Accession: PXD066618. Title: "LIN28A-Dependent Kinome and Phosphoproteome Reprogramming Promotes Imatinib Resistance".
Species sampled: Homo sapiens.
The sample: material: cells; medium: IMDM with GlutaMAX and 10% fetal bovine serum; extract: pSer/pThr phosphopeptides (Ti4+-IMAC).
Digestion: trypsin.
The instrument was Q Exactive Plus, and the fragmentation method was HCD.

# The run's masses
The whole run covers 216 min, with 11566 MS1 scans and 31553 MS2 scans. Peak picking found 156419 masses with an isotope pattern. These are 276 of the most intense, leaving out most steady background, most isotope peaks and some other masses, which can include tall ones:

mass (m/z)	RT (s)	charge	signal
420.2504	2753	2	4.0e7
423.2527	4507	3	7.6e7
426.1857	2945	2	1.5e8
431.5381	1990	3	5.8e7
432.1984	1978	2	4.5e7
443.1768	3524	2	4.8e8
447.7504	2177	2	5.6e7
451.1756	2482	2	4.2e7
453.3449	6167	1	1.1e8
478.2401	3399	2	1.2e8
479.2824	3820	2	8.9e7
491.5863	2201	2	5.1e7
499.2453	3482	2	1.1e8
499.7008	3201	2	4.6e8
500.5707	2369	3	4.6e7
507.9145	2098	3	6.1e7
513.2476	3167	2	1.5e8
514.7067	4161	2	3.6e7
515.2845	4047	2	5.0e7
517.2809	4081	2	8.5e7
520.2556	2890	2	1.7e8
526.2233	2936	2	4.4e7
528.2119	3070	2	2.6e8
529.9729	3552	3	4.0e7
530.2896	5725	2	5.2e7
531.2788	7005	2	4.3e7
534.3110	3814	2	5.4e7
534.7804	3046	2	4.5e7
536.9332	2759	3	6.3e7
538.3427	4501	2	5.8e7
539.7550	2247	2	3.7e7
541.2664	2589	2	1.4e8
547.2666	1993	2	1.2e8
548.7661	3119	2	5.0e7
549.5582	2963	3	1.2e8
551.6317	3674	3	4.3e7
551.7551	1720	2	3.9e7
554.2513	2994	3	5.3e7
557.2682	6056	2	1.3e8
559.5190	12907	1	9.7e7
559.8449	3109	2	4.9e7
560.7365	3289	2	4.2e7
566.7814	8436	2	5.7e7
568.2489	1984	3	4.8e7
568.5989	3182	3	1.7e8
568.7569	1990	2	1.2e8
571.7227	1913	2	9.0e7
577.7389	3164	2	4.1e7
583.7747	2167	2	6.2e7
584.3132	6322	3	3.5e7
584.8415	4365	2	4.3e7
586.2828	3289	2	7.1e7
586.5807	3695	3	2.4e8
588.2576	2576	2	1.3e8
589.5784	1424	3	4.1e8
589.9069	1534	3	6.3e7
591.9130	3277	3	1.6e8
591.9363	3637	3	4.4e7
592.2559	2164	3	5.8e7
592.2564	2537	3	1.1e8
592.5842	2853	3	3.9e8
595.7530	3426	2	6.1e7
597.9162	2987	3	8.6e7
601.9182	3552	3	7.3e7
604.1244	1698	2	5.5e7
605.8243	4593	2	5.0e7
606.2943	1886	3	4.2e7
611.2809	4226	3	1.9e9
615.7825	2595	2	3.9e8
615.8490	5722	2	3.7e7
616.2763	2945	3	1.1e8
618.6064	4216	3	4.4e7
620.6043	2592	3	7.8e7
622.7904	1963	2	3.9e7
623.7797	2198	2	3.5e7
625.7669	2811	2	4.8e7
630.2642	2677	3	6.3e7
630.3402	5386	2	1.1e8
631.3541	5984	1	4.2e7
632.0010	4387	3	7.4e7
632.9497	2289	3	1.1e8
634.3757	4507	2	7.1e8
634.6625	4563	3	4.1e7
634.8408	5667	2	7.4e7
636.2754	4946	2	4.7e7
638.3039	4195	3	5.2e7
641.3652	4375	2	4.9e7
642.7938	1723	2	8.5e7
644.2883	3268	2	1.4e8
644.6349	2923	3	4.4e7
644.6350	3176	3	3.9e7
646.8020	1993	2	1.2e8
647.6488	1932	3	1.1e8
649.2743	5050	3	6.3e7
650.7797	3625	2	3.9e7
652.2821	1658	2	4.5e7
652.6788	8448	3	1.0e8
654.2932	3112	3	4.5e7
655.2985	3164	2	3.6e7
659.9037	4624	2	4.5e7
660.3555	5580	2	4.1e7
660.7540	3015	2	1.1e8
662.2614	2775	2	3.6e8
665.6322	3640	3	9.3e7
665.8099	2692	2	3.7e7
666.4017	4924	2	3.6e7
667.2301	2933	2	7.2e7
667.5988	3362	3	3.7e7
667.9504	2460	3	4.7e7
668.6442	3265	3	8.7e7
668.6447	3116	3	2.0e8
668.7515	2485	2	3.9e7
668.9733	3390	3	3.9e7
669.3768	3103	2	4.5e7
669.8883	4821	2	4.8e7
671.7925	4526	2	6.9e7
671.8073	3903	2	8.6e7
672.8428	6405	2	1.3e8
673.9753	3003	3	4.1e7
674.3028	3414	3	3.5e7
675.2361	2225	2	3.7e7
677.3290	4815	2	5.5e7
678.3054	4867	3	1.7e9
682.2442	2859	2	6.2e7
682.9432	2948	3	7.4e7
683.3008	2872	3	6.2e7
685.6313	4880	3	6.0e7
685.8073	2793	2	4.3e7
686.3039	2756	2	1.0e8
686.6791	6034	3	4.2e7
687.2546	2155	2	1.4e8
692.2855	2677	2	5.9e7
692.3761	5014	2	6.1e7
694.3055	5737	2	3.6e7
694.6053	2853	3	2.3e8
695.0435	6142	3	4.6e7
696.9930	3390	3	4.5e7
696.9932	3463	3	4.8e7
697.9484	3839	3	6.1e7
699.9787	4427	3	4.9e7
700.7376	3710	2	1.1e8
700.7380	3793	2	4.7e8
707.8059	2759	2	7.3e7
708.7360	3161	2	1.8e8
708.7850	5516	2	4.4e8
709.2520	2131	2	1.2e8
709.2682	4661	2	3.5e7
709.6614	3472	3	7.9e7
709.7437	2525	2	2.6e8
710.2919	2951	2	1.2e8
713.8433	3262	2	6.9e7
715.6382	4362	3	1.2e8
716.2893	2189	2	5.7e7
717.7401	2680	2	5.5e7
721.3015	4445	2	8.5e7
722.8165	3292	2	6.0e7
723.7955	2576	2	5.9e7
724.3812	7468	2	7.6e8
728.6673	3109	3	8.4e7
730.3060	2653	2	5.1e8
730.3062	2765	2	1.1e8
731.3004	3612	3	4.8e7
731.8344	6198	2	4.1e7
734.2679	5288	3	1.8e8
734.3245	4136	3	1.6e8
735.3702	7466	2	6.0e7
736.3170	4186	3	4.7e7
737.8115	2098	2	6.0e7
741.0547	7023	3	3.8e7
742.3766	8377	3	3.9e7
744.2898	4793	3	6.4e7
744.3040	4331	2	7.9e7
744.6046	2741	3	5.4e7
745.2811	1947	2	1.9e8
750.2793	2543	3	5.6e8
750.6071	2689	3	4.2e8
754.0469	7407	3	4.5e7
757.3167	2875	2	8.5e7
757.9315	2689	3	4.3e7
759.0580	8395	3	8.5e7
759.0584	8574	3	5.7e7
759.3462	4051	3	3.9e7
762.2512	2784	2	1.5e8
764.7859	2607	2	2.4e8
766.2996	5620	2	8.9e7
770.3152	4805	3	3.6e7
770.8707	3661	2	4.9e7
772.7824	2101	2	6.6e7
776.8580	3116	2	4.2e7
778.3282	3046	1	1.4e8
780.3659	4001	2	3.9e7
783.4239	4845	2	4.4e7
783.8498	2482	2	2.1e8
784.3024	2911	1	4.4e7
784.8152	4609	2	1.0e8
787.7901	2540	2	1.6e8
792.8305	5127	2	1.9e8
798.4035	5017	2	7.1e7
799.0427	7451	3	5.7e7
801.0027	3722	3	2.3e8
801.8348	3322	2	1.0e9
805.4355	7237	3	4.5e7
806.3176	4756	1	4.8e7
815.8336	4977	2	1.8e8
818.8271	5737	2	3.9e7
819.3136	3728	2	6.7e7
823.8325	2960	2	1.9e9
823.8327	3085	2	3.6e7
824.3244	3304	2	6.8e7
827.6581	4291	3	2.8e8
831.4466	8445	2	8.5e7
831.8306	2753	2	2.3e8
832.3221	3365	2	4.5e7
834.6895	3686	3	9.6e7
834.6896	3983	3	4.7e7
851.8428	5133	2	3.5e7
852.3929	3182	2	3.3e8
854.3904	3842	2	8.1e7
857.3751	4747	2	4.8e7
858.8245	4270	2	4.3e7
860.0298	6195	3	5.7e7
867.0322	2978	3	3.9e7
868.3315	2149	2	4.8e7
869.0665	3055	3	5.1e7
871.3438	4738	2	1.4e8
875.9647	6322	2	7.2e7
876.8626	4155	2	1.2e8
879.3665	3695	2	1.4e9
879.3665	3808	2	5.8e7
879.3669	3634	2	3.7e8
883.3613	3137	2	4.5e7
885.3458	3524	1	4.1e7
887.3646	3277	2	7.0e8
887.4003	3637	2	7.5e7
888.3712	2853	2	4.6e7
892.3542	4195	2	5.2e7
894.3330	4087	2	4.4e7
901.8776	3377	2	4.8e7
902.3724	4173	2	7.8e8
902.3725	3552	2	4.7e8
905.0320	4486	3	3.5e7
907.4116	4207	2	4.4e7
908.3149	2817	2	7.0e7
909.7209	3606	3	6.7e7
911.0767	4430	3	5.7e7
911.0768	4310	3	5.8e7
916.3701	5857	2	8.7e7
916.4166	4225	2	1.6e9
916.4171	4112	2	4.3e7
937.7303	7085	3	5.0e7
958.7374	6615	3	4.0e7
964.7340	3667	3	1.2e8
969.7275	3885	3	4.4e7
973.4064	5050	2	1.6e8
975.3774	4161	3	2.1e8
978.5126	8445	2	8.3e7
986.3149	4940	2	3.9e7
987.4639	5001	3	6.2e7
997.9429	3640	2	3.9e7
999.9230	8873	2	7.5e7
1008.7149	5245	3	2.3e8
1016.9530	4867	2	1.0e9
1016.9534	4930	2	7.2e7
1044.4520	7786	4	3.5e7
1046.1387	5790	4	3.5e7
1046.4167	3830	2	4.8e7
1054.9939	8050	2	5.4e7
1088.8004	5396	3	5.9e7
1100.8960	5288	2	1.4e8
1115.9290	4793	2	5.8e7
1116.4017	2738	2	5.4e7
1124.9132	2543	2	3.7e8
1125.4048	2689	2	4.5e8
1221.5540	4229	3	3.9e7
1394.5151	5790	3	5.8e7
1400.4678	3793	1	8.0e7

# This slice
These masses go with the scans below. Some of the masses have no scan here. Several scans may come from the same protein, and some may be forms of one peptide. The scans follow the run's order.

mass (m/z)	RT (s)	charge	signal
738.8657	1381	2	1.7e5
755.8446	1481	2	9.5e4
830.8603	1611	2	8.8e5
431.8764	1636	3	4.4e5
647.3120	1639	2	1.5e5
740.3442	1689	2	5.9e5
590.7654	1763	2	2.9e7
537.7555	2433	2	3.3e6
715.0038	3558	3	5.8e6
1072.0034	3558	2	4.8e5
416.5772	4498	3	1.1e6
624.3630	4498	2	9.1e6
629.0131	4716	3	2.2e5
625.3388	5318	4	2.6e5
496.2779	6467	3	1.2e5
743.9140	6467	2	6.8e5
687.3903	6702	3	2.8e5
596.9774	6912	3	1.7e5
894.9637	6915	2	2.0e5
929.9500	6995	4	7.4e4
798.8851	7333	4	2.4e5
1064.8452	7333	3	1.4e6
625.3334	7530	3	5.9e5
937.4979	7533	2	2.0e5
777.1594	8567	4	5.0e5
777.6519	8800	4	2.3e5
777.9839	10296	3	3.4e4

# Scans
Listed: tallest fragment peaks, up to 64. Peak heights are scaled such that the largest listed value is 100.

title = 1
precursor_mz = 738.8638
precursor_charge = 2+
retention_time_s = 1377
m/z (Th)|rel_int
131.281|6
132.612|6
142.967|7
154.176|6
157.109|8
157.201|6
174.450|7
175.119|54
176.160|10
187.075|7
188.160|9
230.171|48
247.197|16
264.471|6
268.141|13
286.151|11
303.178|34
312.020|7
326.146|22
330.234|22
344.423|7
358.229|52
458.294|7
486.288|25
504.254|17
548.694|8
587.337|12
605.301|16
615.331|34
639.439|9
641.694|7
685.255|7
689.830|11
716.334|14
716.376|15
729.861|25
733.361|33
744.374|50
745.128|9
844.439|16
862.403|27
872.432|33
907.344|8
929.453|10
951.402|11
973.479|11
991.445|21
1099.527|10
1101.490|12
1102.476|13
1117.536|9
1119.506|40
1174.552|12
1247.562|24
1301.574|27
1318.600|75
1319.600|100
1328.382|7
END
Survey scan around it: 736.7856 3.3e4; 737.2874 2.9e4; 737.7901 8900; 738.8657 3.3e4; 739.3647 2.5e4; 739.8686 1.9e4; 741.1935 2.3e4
Best candidate: [TMT6plex]-QQEEQTGSGQR (0.99)
Source protein: a variant or close relative of Ubiquitin-associated protein 2-like (UBAP2L, Q14157)
Assignments:
y1-H2O 157.109
y1 175.119
intact tag 230.171
y2-NH3 286.151
y2 303.178
a1 330.234
b1 358.229
a2 458.294
b2 486.288
y5 504.254
a3 587.337
y6 605.301
b3 615.331
y7-NH3 716.334
a4 716.376
precursor-H2O++ 729.861
y7 733.361
b4 744.374
a5 844.439
y8 862.403
b5 872.432
b6 973.479
y9 991.445
b8-H2O 1099.527
y10-H2O 1101.490
y10-NH3 1102.476
b8 1117.536
y10 1119.506
b9 1174.552

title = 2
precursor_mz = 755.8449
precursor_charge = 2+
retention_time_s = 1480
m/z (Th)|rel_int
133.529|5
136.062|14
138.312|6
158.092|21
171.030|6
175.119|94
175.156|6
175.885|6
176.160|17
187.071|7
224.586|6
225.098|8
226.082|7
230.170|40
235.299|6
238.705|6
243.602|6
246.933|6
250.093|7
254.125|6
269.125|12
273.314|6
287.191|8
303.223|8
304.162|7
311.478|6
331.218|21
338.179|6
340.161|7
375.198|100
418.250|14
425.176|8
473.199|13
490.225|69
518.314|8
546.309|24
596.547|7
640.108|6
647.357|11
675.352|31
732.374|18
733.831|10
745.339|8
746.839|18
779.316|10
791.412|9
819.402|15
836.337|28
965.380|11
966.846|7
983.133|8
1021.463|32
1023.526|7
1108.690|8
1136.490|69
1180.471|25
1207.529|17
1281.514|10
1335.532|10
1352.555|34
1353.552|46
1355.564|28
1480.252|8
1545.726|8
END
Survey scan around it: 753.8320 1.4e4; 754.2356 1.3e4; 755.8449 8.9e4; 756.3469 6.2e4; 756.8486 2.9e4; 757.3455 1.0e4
Best candidate: [TMT6plex]-TSQEGSSDDAER (0.99)
Source protein: Transcriptional regulator ATRX (ATRX, P46100)
Assignments:
y1-NH3 158.092
y1 175.119
internal EG 187.071
intact tag 230.170
a1 303.223
y2 304.162
b1 331.218
y3 375.198
b2 418.250
y4-NH3 473.199
y4 490.225
a3 518.314
b3 546.309
a4 647.357
b4 675.352
b5 732.374
precursor-H2O++ 746.839
y7 779.316
a6 791.412
b6 819.402
y8 836.337
y9 965.380
b8 1021.463
b9 1136.490
y11 1180.471
b10 1207.529

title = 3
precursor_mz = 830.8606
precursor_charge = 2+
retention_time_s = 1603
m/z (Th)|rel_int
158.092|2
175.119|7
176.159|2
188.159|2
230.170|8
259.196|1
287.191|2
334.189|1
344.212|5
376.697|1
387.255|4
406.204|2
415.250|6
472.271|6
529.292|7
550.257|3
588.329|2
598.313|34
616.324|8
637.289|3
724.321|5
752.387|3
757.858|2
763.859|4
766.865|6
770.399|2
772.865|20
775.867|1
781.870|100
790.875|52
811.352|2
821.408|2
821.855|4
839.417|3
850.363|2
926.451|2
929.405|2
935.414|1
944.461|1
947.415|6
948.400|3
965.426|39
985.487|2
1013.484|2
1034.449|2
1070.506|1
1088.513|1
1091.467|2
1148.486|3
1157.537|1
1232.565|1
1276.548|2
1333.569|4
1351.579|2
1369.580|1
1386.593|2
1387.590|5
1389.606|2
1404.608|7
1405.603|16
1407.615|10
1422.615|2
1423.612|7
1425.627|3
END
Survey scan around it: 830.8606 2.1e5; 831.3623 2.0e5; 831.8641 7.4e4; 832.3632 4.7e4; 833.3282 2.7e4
Best candidate: [TMT6plex]-GGAGGS[Phospho]PGSSSGSGSSR (0.99)
Source protein: Protein phosphatase 1 regulatory subunit 14C (PPP1R14C, Q8TAE6)
Assignments:
y1-NH3 158.092
y1 175.119
intact tag 230.170
a1 259.196
b1 287.191
b2 344.212
a3 387.255
y4 406.204
b3 415.250
b4 472.271
b5 529.292
y6 550.257
b6-H3PO4 598.313
y7 637.289
y8 724.321
b8-H3PO4 752.387
precursor-H3PO4++ 781.870
y9 811.352
precursor-H2O++ 821.855
b9-H3PO4 839.417
b8 850.363
b10-H3PO4 926.451
y11-H2O 947.415
y11-NH3 948.400
y11 965.426
b11-H3PO4 1013.484
y12-H3PO4 1034.449
b12-H3PO4 1070.506
y13-H3PO4 1091.467
y14-H3PO4 1148.486
b13-H3PO4 1157.537
y16-H3PO4 1276.548

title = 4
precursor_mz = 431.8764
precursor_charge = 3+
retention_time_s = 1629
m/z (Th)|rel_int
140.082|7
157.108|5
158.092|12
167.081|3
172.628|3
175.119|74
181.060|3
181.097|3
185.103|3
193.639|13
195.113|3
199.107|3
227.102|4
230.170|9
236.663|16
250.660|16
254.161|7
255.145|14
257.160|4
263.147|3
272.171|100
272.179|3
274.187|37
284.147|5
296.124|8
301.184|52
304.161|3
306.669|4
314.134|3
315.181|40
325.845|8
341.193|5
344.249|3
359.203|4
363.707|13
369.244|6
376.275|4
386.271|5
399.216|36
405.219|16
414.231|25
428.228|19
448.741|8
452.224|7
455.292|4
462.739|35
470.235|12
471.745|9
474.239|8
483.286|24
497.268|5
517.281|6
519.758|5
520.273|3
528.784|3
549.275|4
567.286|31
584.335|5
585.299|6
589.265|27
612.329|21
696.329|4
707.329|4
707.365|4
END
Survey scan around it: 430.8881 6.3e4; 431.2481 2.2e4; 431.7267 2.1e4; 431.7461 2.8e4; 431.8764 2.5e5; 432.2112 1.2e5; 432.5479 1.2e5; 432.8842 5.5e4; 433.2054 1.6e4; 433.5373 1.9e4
Best candidate: [TMT6plex]-RNEPES[Phospho]PR (0.99)
Source protein: Pre-mRNA-splicing factor ATP-dependent RNA helicase PRP16 (DHX38, Q92620)
Assignments:
y1-H2O 157.108
y1-NH3 158.092
y1 175.119
b1++ 193.639
internal EP-CO 199.107
internal EP 227.102
intact tag 230.170
b2++ 250.660
y2-H2O 254.161
y2-NH3 255.145
y2 272.171
y5-H3PO4++ 284.147
b3-NH3++ 306.669
b3++ 315.181
y3-H3PO4 341.193
b4++ 363.707
b1 386.271
precursor-H3PO4+++ 399.216
b5++ 428.228
b6-H3PO4++ 462.739
y4-H3PO4 470.235
b2-NH3 483.286
y5-H3PO4 567.286
b3-NH3 612.329
y6-H3PO4 696.329

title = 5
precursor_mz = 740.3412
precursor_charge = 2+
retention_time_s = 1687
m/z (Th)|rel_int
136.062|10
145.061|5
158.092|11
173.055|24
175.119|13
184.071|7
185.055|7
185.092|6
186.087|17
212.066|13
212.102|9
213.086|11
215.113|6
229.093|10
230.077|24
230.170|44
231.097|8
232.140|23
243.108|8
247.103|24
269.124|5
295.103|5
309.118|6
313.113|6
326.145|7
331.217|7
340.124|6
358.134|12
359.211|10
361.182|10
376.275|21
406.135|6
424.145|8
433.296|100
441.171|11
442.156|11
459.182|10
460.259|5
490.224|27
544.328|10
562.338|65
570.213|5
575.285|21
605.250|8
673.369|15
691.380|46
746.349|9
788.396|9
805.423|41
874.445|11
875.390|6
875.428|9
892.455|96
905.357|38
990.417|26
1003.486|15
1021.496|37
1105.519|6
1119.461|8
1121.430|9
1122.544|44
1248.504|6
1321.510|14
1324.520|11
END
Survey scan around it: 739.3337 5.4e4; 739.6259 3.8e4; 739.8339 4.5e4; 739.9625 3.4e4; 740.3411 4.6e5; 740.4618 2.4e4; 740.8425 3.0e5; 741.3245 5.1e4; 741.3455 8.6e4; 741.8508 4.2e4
Best candidate: DGGQTESNEEGK[TMT6plex] (0.99)
Source protein: Ubiquitin-associated protein 2-like (UBAP2L, Q14157)
Assignments:
a2 145.061
internal GQ-CO 158.092
b2 173.055
internal GQ 186.087
b3-H2O 212.066
internal TE-H2O 213.086
b3 230.077
intact tag 230.170
internal TE 231.097
internal GGQ 243.108
b4-H2O 340.124
b4 358.134
y1 376.275
y2 433.296
b5-H2O 441.171
b5-NH3 442.156
b5 459.182
y3-H2O 544.328
y3 562.338
b6-H2O 570.213
y4-H2O 673.369
y4 691.380
y5-NH3 788.396
y5 805.423
y6-H2O 874.445
y6-NH3 875.428
y6 892.455
y7-H2O 1003.486
y7 1021.496
y8-NH3 1105.519
y8 1122.544

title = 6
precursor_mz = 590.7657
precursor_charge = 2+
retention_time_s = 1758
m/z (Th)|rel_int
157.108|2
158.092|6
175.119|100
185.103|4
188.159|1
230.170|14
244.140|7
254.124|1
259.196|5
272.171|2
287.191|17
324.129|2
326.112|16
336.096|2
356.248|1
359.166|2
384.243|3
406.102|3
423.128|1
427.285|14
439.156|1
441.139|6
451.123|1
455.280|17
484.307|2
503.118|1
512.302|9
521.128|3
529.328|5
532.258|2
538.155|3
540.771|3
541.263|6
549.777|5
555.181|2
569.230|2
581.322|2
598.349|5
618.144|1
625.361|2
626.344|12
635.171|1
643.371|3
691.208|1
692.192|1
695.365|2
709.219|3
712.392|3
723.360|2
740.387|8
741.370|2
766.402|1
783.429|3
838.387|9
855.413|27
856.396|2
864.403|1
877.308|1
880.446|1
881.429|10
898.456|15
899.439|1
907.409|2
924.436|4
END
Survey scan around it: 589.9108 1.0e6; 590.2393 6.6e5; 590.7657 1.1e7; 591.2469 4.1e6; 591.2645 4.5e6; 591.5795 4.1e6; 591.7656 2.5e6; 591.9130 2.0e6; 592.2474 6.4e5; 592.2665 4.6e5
Best candidate: [TMT6plex]-GPAGNNDC[Trioxidation]R (0.90)
Source protein: Serine/arginine-rich splicing factor 1 (SRSF1, Q07955)
Assignments:
y1-H2O 157.108
y1-NH3 158.092
y1 175.119
intact tag 230.170
a1 259.196
b1 287.191
y2 326.112
a2 356.248
b2 384.243
y3-H2O 423.128
a3 427.285
y8-NH3++ 439.156
y3 441.139
b3 455.280
a4 484.307
b4 512.302
y4-NH3 538.155
y4 555.181
internal PAGNND 569.230
a5 598.349
b5 626.344
y6-NH3 709.219
a6 712.392
b6-NH3 723.360
b6 740.387
b7-NH3 838.387
b7 855.413
y8-NH3 877.308

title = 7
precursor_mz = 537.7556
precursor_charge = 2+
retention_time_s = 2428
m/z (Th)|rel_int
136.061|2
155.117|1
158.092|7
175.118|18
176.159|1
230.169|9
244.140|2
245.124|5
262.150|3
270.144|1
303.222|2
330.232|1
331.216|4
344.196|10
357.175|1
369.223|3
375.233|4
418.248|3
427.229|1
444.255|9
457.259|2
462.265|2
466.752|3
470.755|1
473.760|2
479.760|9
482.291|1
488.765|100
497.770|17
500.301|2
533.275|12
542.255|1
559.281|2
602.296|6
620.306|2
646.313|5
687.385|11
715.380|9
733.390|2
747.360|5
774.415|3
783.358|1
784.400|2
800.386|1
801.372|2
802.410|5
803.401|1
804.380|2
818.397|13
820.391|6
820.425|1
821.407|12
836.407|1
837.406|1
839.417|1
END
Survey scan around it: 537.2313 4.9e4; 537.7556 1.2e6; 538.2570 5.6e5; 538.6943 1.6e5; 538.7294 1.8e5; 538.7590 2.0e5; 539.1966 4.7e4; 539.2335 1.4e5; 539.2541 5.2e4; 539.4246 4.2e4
Best candidate: [TMT6plex]-TSDS[Phospho]LSR (0.75); or [TMT6plex]-TSDSLS[Phospho]R (0.25)
The site of the modification is ambiguous.
Source protein: Ribosomal protein S6 kinase delta-1 (RPS6KC1, Q96S38)
Assignments (best match):
y1-NH3 158.092
y1 175.118
intact tag 230.169
y2-H2O 244.140
y2-NH3 245.124
y2 262.150
a1 303.222
b1 331.216
y3 375.233
b2 418.248
y4-H3PO4 444.255
precursor-H3PO4++ 488.765
b3 533.275
y5-H3PO4 559.281
b4-H3PO4 602.296
y6-H3PO4 646.313
b5-H3PO4 715.380
b6-H3PO4 802.410

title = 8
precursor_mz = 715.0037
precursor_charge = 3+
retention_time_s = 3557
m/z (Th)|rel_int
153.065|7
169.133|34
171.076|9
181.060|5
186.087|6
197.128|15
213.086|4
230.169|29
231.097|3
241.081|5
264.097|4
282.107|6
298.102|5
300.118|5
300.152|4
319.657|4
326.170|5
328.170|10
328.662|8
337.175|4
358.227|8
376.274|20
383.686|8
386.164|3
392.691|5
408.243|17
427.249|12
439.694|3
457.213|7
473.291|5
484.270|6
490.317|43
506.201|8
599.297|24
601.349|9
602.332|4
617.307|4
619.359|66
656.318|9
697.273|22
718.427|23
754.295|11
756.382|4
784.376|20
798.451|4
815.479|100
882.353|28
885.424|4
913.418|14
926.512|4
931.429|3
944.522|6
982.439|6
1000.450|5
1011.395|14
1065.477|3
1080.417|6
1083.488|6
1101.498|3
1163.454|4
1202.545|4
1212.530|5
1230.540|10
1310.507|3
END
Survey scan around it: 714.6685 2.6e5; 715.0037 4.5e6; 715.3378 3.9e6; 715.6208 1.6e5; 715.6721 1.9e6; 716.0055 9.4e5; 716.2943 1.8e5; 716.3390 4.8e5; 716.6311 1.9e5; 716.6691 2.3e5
Best candidate: [TMT6plex]-QS[Phospho]GDGQESTEPVENK[TMT6plex] (0.99)
Source protein: Protein CASC3 (CASC3, O15234)
Assignments:
internal PV-CO 169.133
internal GQ 186.087
internal PV 197.128
internal TE-H2O 213.086
intact tag 230.169
internal TE 231.097
internal EPV 326.170
b1 358.227
y1 376.274
y5++ 408.243
b2-H3PO4 427.249
y2-NH3 473.291
b3-H3PO4 484.270
y2 490.317
b4-H3PO4 599.297
y3-H2O 601.349
y3-NH3 602.332
y3 619.359
b5-H3PO4 656.318
b4 697.273
y4 718.427
b5 754.295
b6-H3PO4 784.376
y5-NH3 798.451
y5 815.479
b6 882.353
b7-H3PO4 913.418
y6-H2O 926.512
y6 944.522
b8-H3PO4 1000.450
b7 1011.395
b8-H2O 1080.417
b9-H3PO4 1101.498
b10-H3PO4 1230.540
b10-H2O 1310.507

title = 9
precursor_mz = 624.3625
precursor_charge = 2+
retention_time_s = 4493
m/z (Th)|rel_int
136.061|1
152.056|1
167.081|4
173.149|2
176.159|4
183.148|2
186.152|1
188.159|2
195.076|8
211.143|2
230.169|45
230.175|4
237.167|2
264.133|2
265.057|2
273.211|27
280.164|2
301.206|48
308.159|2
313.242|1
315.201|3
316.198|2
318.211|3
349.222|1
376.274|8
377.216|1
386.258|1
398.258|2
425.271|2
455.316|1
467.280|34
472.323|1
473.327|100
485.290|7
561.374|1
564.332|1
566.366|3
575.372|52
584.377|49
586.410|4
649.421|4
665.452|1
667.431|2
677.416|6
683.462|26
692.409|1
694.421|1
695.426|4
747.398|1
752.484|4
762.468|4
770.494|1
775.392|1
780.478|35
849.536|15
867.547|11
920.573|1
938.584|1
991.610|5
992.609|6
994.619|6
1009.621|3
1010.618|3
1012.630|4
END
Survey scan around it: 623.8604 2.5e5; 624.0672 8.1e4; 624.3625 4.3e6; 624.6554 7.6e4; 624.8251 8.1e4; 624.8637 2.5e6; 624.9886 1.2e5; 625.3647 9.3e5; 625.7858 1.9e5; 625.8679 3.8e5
Best candidate: [TMT6plex]-APS[Phospho]PLPK[TMT6plex] (0.99)
Source protein: Ubiquitin-associated domain-containing protein 1 (UBAC1, Q9BSL1)
Assignments:
internal PL-CO 183.148
internal PL 211.143
intact tag 230.169
internal PS[Phospho] 265.057
a1 273.211
b1 301.206
y1 376.274
b2 398.258
y6-H3PO4++ 425.271
y2-H2O 455.316
b3-H3PO4 467.280
y2 473.327
b4-H3PO4 564.332
precursor-H3PO4++ 575.372
y3 586.410
y4-H2O 665.452
b5-H3PO4 677.416
y4 683.462
a5 747.398
y5-H3PO4 752.484
b5 775.392
y6-H3PO4 849.536

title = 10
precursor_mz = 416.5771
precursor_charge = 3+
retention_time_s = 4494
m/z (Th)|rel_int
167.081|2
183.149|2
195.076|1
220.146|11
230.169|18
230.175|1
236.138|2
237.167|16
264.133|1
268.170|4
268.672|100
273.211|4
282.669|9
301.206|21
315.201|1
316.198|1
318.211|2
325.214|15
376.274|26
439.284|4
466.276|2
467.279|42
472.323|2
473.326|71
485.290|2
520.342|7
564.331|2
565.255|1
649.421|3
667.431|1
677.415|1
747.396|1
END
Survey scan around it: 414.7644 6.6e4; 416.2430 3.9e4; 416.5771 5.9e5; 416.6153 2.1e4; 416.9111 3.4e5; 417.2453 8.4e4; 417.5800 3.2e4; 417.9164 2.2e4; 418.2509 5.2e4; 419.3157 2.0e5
Same neutral mass as scan 9, in a different charge state and at about the same time. Recurring here: that scan's b1, y1 and y2.
Best candidate: [TMT6plex]-APS[Phospho]PLPK[TMT6plex] (0.99)
Source protein: Ubiquitin-associated domain-containing protein 1 (UBAC1, Q9BSL1)
Assignments:
intact tag 230.169
y2++ 237.167
a1 273.211
b1 301.206
y1 376.274
b3-H3PO4 467.279
y2 473.326
b4-H3PO4 564.331
b3 565.255
b5-H3PO4 677.415

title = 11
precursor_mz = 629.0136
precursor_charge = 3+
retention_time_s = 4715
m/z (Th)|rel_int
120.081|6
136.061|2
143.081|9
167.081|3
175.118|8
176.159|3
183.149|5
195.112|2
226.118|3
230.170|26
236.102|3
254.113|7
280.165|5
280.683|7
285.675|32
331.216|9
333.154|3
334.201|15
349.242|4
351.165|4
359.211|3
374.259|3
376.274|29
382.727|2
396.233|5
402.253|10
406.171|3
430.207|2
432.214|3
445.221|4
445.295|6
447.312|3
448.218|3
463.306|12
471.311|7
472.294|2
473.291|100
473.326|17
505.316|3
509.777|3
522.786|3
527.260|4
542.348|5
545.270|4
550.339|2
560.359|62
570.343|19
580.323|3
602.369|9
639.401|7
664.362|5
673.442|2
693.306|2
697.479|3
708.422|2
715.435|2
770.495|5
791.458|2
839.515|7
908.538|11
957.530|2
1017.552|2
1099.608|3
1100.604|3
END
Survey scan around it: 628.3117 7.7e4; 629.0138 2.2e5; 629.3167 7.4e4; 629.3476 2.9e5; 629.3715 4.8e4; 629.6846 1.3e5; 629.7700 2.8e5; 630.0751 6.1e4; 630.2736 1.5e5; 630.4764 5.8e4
Best candidate: [TMT6plex]-TAAPPPPSS[Phospho]PLPSK[TMT6plex] (0.90); or [TMT6plex]-TAAPPPPS[Phospho]SPLPSK[TMT6plex] (0.05)
The site of the modification is ambiguous.
Source protein: Ubiquitin-associated protein 2-like (UBAP2L, Q14157)
Assignments (best match):
internal AA 143.081
internal PP 195.112
intact tag 230.170
y3++ 280.683
b1 331.216
a2 374.259
y1 376.274
b2 402.253
a3 445.295
y2 463.306
b3 473.291
y3-H2O 542.348
y3 560.359
b4 570.343
y4 673.442
y5 770.495
y6-H3PO4 839.515
b9-H3PO4 1017.552

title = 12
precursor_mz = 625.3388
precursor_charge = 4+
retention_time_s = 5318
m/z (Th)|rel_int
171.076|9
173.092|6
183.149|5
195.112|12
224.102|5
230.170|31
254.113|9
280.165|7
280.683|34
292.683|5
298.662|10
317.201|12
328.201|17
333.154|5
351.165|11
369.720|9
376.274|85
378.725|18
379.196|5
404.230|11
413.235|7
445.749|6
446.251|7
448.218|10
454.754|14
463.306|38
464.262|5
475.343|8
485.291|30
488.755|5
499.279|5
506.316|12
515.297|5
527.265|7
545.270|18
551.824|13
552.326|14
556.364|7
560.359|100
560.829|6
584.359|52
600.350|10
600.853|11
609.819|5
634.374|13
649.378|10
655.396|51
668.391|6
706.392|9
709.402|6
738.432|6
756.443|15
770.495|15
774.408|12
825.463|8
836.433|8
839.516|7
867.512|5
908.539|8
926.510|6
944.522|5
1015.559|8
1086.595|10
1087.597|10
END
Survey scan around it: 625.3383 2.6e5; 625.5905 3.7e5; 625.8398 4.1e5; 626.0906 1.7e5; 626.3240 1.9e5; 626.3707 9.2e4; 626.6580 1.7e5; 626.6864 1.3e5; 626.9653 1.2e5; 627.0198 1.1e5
Compared with scan 11, the neutral mass is about 613.31 Da heavier. The peaks in common include scan 11's y1, y2, y3, y3++ and y5. Moved by the same mass: that scan's b1 to 944.522 (b8 here), b2 to 1015.559 (b9 here), b3 to 1086.595 (b10 here).
Best candidate: [TMT6plex]-SPAVATSTAAPPPPSS[Phospho]PLPSK[TMT6plex] (0.85); or [TMT6plex]-SPAVATSTAAPPPPS[Phospho]SPLPSK[TMT6plex] (0.10)
The site of the modification is ambiguous.
Source protein: Ubiquitin-associated protein 2-like (UBAP2L, Q14157)
Assignments (best match):
internal AT 173.092
internal PP 195.112
intact tag 230.170
y3++ 280.683
b1 317.201
y1 376.274
internal PPPS 379.196
y2 463.306
b3 485.291
a4 556.364
y3 560.359
y9-H3PO4++ 560.829
b4 584.359
y9++ 609.819
b5 655.396
b6-H2O 738.432
b6 756.443
y5 770.495
b7-H2O 825.463
y6-H3PO4 839.516
b8-H2O 926.510
b8 944.522
b9 1015.559
b10 1086.595
b10 isotope 1087.597

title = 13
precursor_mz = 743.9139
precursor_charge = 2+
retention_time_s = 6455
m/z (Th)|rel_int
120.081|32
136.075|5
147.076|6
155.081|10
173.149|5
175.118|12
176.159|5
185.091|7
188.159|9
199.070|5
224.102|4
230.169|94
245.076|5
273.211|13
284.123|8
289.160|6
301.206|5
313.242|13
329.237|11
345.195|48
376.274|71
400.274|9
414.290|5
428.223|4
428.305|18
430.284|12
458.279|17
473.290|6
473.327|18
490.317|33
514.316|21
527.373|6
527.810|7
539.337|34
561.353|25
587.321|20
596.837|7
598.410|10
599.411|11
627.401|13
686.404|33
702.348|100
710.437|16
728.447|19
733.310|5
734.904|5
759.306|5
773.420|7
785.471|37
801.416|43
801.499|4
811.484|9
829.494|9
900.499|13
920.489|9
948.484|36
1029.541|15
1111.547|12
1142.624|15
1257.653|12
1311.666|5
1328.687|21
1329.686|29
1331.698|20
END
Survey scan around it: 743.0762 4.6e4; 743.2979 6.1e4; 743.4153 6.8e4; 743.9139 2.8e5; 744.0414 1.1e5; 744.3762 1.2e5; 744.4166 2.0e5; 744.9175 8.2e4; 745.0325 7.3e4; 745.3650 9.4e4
Best candidate: [TMT6plex]-DIEDVFYK[TMT6plex] (0.99)
Source protein: Serine/arginine-rich splicing factor 1 (SRSF1, Q07955)
Assignments:
imm(F) 120.081
imm(Y) 136.075
intact tag 230.169
internal ED 245.076
b1 345.195
y1 376.274
a2 430.284
b2 458.279
y2 539.337
b3 587.321
y3 686.404
b4 702.348
precursor-H2O++ 734.904
a5 773.420
y4 785.471
b5 801.416
y5 900.499
a6 920.489
b6 948.484
y6 1029.541
b7 1111.547
y7 1142.624

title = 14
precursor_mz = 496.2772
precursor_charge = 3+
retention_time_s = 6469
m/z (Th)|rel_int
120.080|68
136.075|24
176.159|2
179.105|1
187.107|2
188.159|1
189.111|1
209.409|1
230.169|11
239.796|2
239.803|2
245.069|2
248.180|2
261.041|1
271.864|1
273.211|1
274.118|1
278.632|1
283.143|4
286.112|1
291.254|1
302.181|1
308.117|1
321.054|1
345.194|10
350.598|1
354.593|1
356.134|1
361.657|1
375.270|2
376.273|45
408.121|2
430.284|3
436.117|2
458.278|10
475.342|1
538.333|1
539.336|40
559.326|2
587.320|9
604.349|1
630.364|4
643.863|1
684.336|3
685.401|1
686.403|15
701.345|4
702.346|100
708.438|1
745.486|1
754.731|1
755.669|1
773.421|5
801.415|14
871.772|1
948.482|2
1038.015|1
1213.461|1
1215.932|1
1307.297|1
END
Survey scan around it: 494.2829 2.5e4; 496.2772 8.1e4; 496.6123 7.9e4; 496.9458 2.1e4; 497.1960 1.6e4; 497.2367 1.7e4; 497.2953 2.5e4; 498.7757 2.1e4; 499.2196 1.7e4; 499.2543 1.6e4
The same neutral mass as scan 13, in a different charge state and at about the same time. Shared peaks include scan 13's b2, b3, b4, b5, b6, y1, y2 and y3.
Best candidate: [TMT6plex]-DIEDVFYK[TMT6plex] (0.99)
Source protein: Serine/arginine-rich splicing factor 1 (SRSF1, Q07955)
Assignments:
imm(F) 120.080
imm(Y) 136.075
intact tag 230.169
b1 345.194
y1 376.273
a2 430.284
b2 458.278
y2 539.336
a3 559.326
b3 587.320
b4-H2O 684.336
y3 686.403
b4 702.346
a5 773.421
b5 801.415
b6 948.482

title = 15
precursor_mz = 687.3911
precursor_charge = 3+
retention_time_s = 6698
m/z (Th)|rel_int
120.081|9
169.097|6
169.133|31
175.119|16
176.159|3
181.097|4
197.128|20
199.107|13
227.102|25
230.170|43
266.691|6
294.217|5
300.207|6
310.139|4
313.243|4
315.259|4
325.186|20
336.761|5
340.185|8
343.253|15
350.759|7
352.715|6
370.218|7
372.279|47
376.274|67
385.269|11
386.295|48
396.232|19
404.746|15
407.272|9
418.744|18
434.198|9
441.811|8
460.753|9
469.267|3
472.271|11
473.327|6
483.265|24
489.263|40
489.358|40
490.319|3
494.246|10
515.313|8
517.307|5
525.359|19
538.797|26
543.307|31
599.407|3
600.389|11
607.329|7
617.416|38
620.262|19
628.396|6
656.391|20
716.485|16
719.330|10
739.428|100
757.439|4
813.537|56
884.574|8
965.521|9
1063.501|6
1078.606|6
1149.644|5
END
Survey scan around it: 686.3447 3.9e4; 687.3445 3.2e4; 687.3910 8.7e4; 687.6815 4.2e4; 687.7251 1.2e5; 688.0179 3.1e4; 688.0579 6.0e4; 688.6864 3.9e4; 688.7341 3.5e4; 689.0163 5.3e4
Best candidate: [TMT6plex]-AGNALT[Phospho]PELAPVQIK[TMT6plex] (0.99)
Source protein: TCF3 fusion partner (TFPT, P0C1Z6)
Assignments:
internal AP 169.097
internal PV-CO 169.133
internal PV 197.128
internal PE-CO 199.107
internal PE 227.102
intact tag 230.170
internal PVQ 325.186
internal PEL 340.185
y1 376.274
y5++ 407.272
b3 472.271
y2 489.358
a4 515.313
b4 543.307
y3-H2O 599.407
y3-NH3 600.389
y3 617.416
a5 628.396
b5 656.391
y4 716.485
b6-H3PO4 739.428
y5 813.537
y6 884.574
b8-H3PO4 965.521
b8 1063.501
b9-H3PO4 1078.606
b10-H3PO4 1149.644

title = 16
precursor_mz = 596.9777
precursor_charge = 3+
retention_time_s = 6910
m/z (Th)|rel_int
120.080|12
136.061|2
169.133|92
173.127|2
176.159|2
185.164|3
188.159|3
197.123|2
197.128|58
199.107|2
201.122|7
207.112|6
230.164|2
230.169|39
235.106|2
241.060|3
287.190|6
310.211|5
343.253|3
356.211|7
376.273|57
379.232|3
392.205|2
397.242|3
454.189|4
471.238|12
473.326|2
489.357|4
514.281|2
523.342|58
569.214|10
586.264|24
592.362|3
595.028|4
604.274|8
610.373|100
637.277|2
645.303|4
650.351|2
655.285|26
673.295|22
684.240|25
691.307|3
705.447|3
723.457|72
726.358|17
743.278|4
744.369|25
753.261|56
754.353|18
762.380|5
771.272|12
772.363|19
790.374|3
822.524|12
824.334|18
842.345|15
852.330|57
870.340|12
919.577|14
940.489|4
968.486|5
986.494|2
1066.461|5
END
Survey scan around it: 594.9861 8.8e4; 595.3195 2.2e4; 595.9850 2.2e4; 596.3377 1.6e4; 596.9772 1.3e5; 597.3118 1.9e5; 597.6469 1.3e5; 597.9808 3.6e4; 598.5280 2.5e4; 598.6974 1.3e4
Best candidate: [TMT6plex]-GS[Phospho]DDSVPVISFK[TMT6plex] (0.99)
Source protein: Ribosomal protein S6 kinase delta-1 (RPS6KC1, Q96S38)
Assignments:
imm(F) 120.080
internal VP-CO 169.133
internal IS-CO 173.127
internal VP 197.128
internal IS 201.122
internal SF-CO 207.112
intact tag 230.169
internal SF 235.106
b1 287.190
internal PVI 310.211
b2-H3PO4 356.211
y1 376.273
internal PVIS 397.242
b2 454.189
b3-H3PO4 471.238
y2 523.342
b3 569.214
b4-H3PO4 586.264
y3-H2O 592.362
y3 610.373
b5-H3PO4 673.295
b4 684.240
y4-H2O 705.447
y4 723.457
a5 743.278
b5-H2O 753.261
b5 771.272
b6-H3PO4 772.363
y5 822.524
a6 842.345
b6-H2O 852.330
b6 870.340
y6 919.577
b8-H3PO4 968.486
b8 1066.461

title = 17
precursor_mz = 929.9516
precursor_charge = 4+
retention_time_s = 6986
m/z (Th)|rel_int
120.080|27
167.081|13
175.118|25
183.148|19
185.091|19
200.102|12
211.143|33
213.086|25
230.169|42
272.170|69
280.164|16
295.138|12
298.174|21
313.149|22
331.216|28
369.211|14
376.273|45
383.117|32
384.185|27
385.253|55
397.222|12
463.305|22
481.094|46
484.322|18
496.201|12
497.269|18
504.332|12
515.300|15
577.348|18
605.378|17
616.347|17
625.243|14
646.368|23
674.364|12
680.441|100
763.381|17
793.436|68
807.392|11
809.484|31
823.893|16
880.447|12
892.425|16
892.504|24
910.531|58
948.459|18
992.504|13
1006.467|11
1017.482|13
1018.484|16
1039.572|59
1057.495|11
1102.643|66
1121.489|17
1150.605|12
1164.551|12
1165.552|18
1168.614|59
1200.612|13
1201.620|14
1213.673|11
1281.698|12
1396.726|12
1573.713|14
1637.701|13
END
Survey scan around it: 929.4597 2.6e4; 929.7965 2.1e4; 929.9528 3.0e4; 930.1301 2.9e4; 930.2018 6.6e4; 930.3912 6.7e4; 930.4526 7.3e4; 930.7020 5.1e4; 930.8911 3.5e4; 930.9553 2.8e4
Best candidate: [TMT6plex]-TPSTM[Oxidation]ENDSSNLDPSQAPSLAQPLVFS[Phospho]NSK[TMT6plex] (0.99)
Source protein: Ubiquitin-associated protein 2-like (UBAP2L, Q14157)
Assignments:
imm(F) 120.080
intact tag 230.169
internal PSL-H2O 280.164
internal PSQ-H2O 295.138
internal PSL 298.174
internal PSQ 313.149
b1 331.216
internal APSL 369.211
y1 376.273
internal PSQA 384.185
y5-H3PO4++ 397.222
y2 463.305
internal PSLAQ 497.269
b3 515.300
y3 577.348
b4 616.347
y4-H3PO4 646.368
b5 763.381
y5-H3PO4 793.436
b6 892.425
y6-H3PO4 892.504
b7 1006.467
b8-CH4SO 1057.495
y8-H3PO4 1102.643
b8 1121.489
y8 1200.612
y8 isotope 1201.620
b13-CH4SO 1573.713
b13 1637.701

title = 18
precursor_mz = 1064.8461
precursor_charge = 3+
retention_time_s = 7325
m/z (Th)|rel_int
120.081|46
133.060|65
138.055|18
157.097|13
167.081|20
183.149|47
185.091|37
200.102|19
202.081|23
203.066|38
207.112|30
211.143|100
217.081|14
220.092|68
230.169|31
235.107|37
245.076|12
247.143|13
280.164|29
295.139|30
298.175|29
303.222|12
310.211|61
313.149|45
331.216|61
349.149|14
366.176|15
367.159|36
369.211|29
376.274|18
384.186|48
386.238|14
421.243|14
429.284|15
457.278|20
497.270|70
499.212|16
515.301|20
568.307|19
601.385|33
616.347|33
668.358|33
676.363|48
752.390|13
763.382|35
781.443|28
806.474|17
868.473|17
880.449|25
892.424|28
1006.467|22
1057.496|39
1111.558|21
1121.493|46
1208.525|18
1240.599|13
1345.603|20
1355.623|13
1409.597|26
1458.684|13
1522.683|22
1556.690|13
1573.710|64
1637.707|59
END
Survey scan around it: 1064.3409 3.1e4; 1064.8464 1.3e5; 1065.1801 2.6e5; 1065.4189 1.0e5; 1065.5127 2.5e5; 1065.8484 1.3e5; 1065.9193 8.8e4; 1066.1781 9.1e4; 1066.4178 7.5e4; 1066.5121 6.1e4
Against scan 17, this peptide measures about 524.26 Da lighter. Recurring here: scan 17's b1, b3, b4, b5, b6, b7, b8 and b13. Shifted by that mass: that scan's y8 to 676.363 (y6 here).
Best candidate: [TMT6plex]-TPSTM[Oxidation]ENDSSNLDPSQAPSLAQPLVFSN (0.99)
Source protein: Ubiquitin-associated protein 2-like (UBAP2L, Q14157)
Assignments:
imm(F) 120.081
y1 133.060
y2-H2O 202.081
y2-NH3 203.066
y2 220.092
intact tag 230.169
internal PSL-H2O 280.164
internal PSQ-H2O 295.139
internal PSL 298.175
a1 303.222
internal PLV 310.211
internal PSQ 313.149
b1 331.216
y3-H2O 349.149
y3 367.159
internal APSL 369.211
internal PSQA 384.186
internal PLVF 457.278
internal PSLAQ 497.270
b3 515.301
b4 616.347
y6 676.363
b5 763.382
b6 892.424
b7 1006.467
b8-CH4SO 1057.496
b8 1121.493
b9 1208.525
b11-CH4SO 1345.603
b11 1409.597
b12-CH4SO 1458.684
b12 1522.683
b13-CH4SO 1573.710
b13 1637.707

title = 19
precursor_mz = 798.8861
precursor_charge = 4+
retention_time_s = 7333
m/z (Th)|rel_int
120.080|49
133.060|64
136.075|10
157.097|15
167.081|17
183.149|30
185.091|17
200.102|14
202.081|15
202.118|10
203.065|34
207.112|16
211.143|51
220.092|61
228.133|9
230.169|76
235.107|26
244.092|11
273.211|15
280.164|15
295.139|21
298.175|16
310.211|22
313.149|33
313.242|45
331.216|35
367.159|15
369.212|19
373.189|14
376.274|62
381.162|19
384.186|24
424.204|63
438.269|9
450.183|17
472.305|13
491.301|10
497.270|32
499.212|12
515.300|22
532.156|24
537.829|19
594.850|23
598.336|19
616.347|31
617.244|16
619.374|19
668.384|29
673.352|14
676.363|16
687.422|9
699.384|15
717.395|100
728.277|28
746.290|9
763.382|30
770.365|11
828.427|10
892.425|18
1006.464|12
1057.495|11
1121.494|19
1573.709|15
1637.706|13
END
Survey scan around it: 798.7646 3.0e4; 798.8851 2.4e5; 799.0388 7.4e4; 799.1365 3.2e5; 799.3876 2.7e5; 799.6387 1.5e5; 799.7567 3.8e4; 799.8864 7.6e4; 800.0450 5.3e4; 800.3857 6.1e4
The same neutral mass as scan 18, at another charge and at about the same time. Shared peaks include that scan's b6, b7, b8, b13, y1, y2, y3 and y6.
Best candidate: [TMT6plex]-TPSTM[Oxidation]ENDSSNLDPSQAPSLAQPLVFSN (0.90)
Source protein: Ubiquitin-associated protein 2-like (UBAP2L, Q14157)
Assignments:
imm(F) 120.080
y1 133.060
y2-H2O 202.081
y2-NH3 203.065
y2 220.092
intact tag 230.169
internal PSL-H2O 280.164
internal PSQ-H2O 295.139
internal PSL 298.175
internal PLV 310.211
internal PSQ 313.149
b1 331.216
y3 367.159
internal APSL 369.212
internal PSQA 384.186
internal QPLV 438.269
internal PSLAQ 497.270
b3 515.300
b4-H2O 598.336
b4 616.347
y6 676.363
b5-CH4SO 699.384
b5 763.382
b6-CH4SO 828.427
b6 892.425
b7 1006.464
b8-CH4SO 1057.495
b8 1121.494
b13-CH4SO 1573.709
b13 1637.706

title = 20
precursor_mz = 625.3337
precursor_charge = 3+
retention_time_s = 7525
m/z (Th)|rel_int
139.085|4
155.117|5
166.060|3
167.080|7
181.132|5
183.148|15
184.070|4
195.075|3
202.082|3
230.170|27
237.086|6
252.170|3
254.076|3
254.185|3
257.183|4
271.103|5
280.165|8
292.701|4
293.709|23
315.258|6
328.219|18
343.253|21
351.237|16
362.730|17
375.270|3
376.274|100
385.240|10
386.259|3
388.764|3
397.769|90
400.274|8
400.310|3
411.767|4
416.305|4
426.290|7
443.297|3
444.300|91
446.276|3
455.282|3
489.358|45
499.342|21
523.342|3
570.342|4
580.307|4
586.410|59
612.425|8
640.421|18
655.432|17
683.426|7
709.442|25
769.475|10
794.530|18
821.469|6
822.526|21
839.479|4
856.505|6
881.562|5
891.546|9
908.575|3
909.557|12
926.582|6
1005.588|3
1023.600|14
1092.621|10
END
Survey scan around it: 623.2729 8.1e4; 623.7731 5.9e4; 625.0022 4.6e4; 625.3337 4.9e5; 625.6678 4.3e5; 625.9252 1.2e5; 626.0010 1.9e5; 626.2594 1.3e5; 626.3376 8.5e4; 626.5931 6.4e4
Best candidate: [TMT6plex]-LTPVS[Phospho]LSNS[Phospho]PIK[TMT6plex] (0.99)
Source protein: Transcriptional regulator ATRX (ATRX, P46100)
Assignments:
internal SN-H2O 184.070
internal SN 202.082
intact tag 230.170
y3++ 293.709
a1 315.258
y4-H3PO4++ 328.219
b1 343.253
y1 376.274
y5-H3PO4++ 385.240
a2 416.305
b2-H2O 426.290
b2 444.300
y2 489.358
b3-H2O 523.342
y3 586.410
a4 612.425
b4 640.421
y4-H3PO4 655.432
b5-H3PO4 709.442
y5-H3PO4 769.475
b6-H3PO4 822.526
y6-H3PO4 856.505
b7-H3PO4 909.557
b8-H3PO4 1023.600

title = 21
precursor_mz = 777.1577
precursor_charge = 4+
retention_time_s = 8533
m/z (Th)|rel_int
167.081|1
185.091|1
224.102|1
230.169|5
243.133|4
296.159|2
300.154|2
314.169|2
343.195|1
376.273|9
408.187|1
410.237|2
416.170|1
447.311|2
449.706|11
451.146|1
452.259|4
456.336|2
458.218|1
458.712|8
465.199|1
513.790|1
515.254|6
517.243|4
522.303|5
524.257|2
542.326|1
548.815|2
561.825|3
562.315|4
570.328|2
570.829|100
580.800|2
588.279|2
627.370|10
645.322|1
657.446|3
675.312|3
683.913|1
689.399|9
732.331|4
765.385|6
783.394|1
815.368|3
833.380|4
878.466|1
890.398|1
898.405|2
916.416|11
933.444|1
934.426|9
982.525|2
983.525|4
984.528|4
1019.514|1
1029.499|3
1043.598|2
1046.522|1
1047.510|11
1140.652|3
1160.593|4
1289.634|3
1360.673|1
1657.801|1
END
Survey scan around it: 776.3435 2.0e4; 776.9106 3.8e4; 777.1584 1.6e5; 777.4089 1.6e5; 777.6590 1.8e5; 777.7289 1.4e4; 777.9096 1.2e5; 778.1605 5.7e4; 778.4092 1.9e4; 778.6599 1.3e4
Best candidate: [TMT6plex]-TYYSGDLLFSVDILRNVT[Phospho]DTFK[TMT6plex] (0.40); or [TMT6plex]-TYYSGDLLFSVDILRNVTDT[Phospho]FK[TMT6plex] (0.25); or [TMT6plex]-TYYSGDLLFS[Phospho]VDILRNVTDTFK[TMT6plex] (0.10)
The site of the modification is ambiguous.
Source protein: Adhesion G protein-coupled receptor B2 (ADGRB2, O60241), if the peptide is right
Assignments (best match):
intact tag 230.169
y1 376.273
y8++ 645.322
b5-H2O 783.394
b6-H2O 898.405
b6 916.416
b7 1029.499
y8 1289.634

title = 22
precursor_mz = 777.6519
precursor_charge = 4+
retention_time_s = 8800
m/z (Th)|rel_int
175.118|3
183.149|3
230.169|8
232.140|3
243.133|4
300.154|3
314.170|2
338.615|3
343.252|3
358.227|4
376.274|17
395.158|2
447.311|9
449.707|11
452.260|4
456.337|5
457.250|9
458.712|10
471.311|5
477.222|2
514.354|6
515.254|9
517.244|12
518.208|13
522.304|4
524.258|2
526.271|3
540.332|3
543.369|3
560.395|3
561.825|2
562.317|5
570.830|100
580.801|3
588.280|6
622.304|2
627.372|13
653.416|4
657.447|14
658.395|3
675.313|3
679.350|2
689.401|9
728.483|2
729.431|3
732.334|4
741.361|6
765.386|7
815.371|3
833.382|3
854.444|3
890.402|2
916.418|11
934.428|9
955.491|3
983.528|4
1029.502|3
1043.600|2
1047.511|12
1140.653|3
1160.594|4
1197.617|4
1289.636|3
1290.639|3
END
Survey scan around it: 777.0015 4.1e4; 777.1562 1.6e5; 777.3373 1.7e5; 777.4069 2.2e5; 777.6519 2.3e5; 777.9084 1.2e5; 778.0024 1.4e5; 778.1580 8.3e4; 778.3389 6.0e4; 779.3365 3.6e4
Best candidate: [TMT6plex]-TYYSGDLLFSVDILRN[Deamidated]VT[Phospho]DTFK[TMT6plex] selected as M+1 (0.35)
Source protein: Adhesion G protein-coupled receptor B2 (ADGRB2, O60241), if the peptide is right
Assignments:
intact tag 230.169
y1 376.274
b6 916.418
b7 1029.502
b9 1289.636
b9 isotope 1290.639

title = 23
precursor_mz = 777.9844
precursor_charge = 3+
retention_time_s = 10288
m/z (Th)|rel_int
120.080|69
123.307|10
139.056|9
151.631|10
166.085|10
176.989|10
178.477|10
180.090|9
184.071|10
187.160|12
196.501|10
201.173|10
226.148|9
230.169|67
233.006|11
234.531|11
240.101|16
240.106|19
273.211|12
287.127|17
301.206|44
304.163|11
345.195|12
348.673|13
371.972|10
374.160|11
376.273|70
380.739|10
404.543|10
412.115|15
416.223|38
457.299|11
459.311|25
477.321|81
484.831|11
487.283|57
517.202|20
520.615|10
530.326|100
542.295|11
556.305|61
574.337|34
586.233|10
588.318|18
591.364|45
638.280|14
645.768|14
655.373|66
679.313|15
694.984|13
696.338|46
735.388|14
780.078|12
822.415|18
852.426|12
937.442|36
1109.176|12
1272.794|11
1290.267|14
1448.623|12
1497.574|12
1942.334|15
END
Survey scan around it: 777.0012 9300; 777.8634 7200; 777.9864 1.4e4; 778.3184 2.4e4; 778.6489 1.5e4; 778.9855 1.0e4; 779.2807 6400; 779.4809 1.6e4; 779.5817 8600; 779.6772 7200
Best candidate: not identified

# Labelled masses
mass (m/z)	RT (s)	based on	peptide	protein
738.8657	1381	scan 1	[TMT6plex]-QQEEQTGSGQR	a variant or close relative of UBAP2L
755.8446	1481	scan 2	[TMT6plex]-TSQEGSSDDAER	ATRX
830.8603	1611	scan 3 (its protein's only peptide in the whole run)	[TMT6plex]-GGAGGS[Phospho]PGSSSGSGSSR	PPP1R14C (rests on one peptide)
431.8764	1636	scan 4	[TMT6plex]-RNEPES[Phospho]PR	DHX38
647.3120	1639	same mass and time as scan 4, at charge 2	[TMT6plex]-RNEPES[Phospho]PR	DHX38
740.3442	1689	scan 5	DGGQTESNEEGK[TMT6plex]	UBAP2L
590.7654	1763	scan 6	[TMT6plex]-GPAGNNDC[Trioxidation]R	SRSF1
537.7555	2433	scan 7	[TMT6plex]-TSDS[Phospho]LSR (site uncertain)	RPS6KC1
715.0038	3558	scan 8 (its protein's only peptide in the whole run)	[TMT6plex]-QS[Phospho]GDGQESTEPVENK[TMT6plex]	CASC3 (rests on one peptide)
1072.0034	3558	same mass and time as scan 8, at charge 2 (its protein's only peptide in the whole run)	[TMT6plex]-QS[Phospho]GDGQESTEPVENK[TMT6plex]	CASC3 (rests on one peptide)
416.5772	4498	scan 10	[TMT6plex]-APS[Phospho]PLPK[TMT6plex]	UBAC1
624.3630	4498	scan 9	[TMT6plex]-APS[Phospho]PLPK[TMT6plex]	UBAC1
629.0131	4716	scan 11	[TMT6plex]-TAAPPPPSS[Phospho]PLPSK[TMT6plex] (site uncertain)	UBAP2L
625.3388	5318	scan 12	[TMT6plex]-SPAVATSTAAPPPPSS[Phospho]PLPSK[TMT6plex] (site uncertain)	UBAP2L
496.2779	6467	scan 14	[TMT6plex]-DIEDVFYK[TMT6plex]	SRSF1
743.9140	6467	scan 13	[TMT6plex]-DIEDVFYK[TMT6plex]	SRSF1
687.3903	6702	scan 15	[TMT6plex]-AGNALT[Phospho]PELAPVQIK[TMT6plex]	TFPT
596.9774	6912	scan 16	[TMT6plex]-GS[Phospho]DDSVPVISFK[TMT6plex]	RPS6KC1
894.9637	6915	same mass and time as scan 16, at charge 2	[TMT6plex]-GS[Phospho]DDSVPVISFK[TMT6plex]	RPS6KC1
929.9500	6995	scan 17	[TMT6plex]-TPSTM[Oxidation]ENDSSNLDPSQAPSLAQPLVFS[Phospho]NSK[TMT6plex]	UBAP2L
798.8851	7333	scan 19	[TMT6plex]-TPSTM[Oxidation]ENDSSNLDPSQAPSLAQPLVFSN	UBAP2L
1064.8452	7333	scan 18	[TMT6plex]-TPSTM[Oxidation]ENDSSNLDPSQAPSLAQPLVFSN	UBAP2L
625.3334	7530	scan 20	[TMT6plex]-LTPVS[Phospho]LSNS[Phospho]PIK[TMT6plex]	ATRX
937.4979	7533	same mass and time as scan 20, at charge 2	[TMT6plex]-LTPVS[Phospho]LSNS[Phospho]PIK[TMT6plex]	ATRX
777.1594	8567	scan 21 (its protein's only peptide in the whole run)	[TMT6plex]-TYYSGDLLFSVDILRNVT[Phospho]DTFK[TMT6plex] (only a guess)	ADGRB2, if the peptide is right (rests on one peptide)
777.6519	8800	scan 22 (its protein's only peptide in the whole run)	[TMT6plex]-TYYSGDLLFSVDILRN[Deamidated]VT[Phospho]DTFK[TMT6plex] selected as M+1 (only a guess)	ADGRB2, if the peptide is right (rests on one peptide)
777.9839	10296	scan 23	unknown	-

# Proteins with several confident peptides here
- Scans 1, 5, 11, 12, 17, 18 and 19: 6 peptides of Ubiquitin-associated protein 2-like (UBAP2L, Q14157) or of its close relatives.
- Scans 2 and 20: 2 peptides of Transcriptional regulator ATRX (ATRX, P46100). These scans cover residues 590-601 and 870-881 of its 2492 residues.
- Scans 6, 13 and 14: 2 peptides of Serine/arginine-rich splicing factor 1 (SRSF1, Q07955). These scans cover residues 9-17 and 31-38 of its 248 residues.
- Scans 7 and 16: 2 peptides of Ribosomal protein S6 kinase delta-1 (RPS6KC1, Q96S38). These scans cover residues 586-592 and 663-674 of its 1066 residues.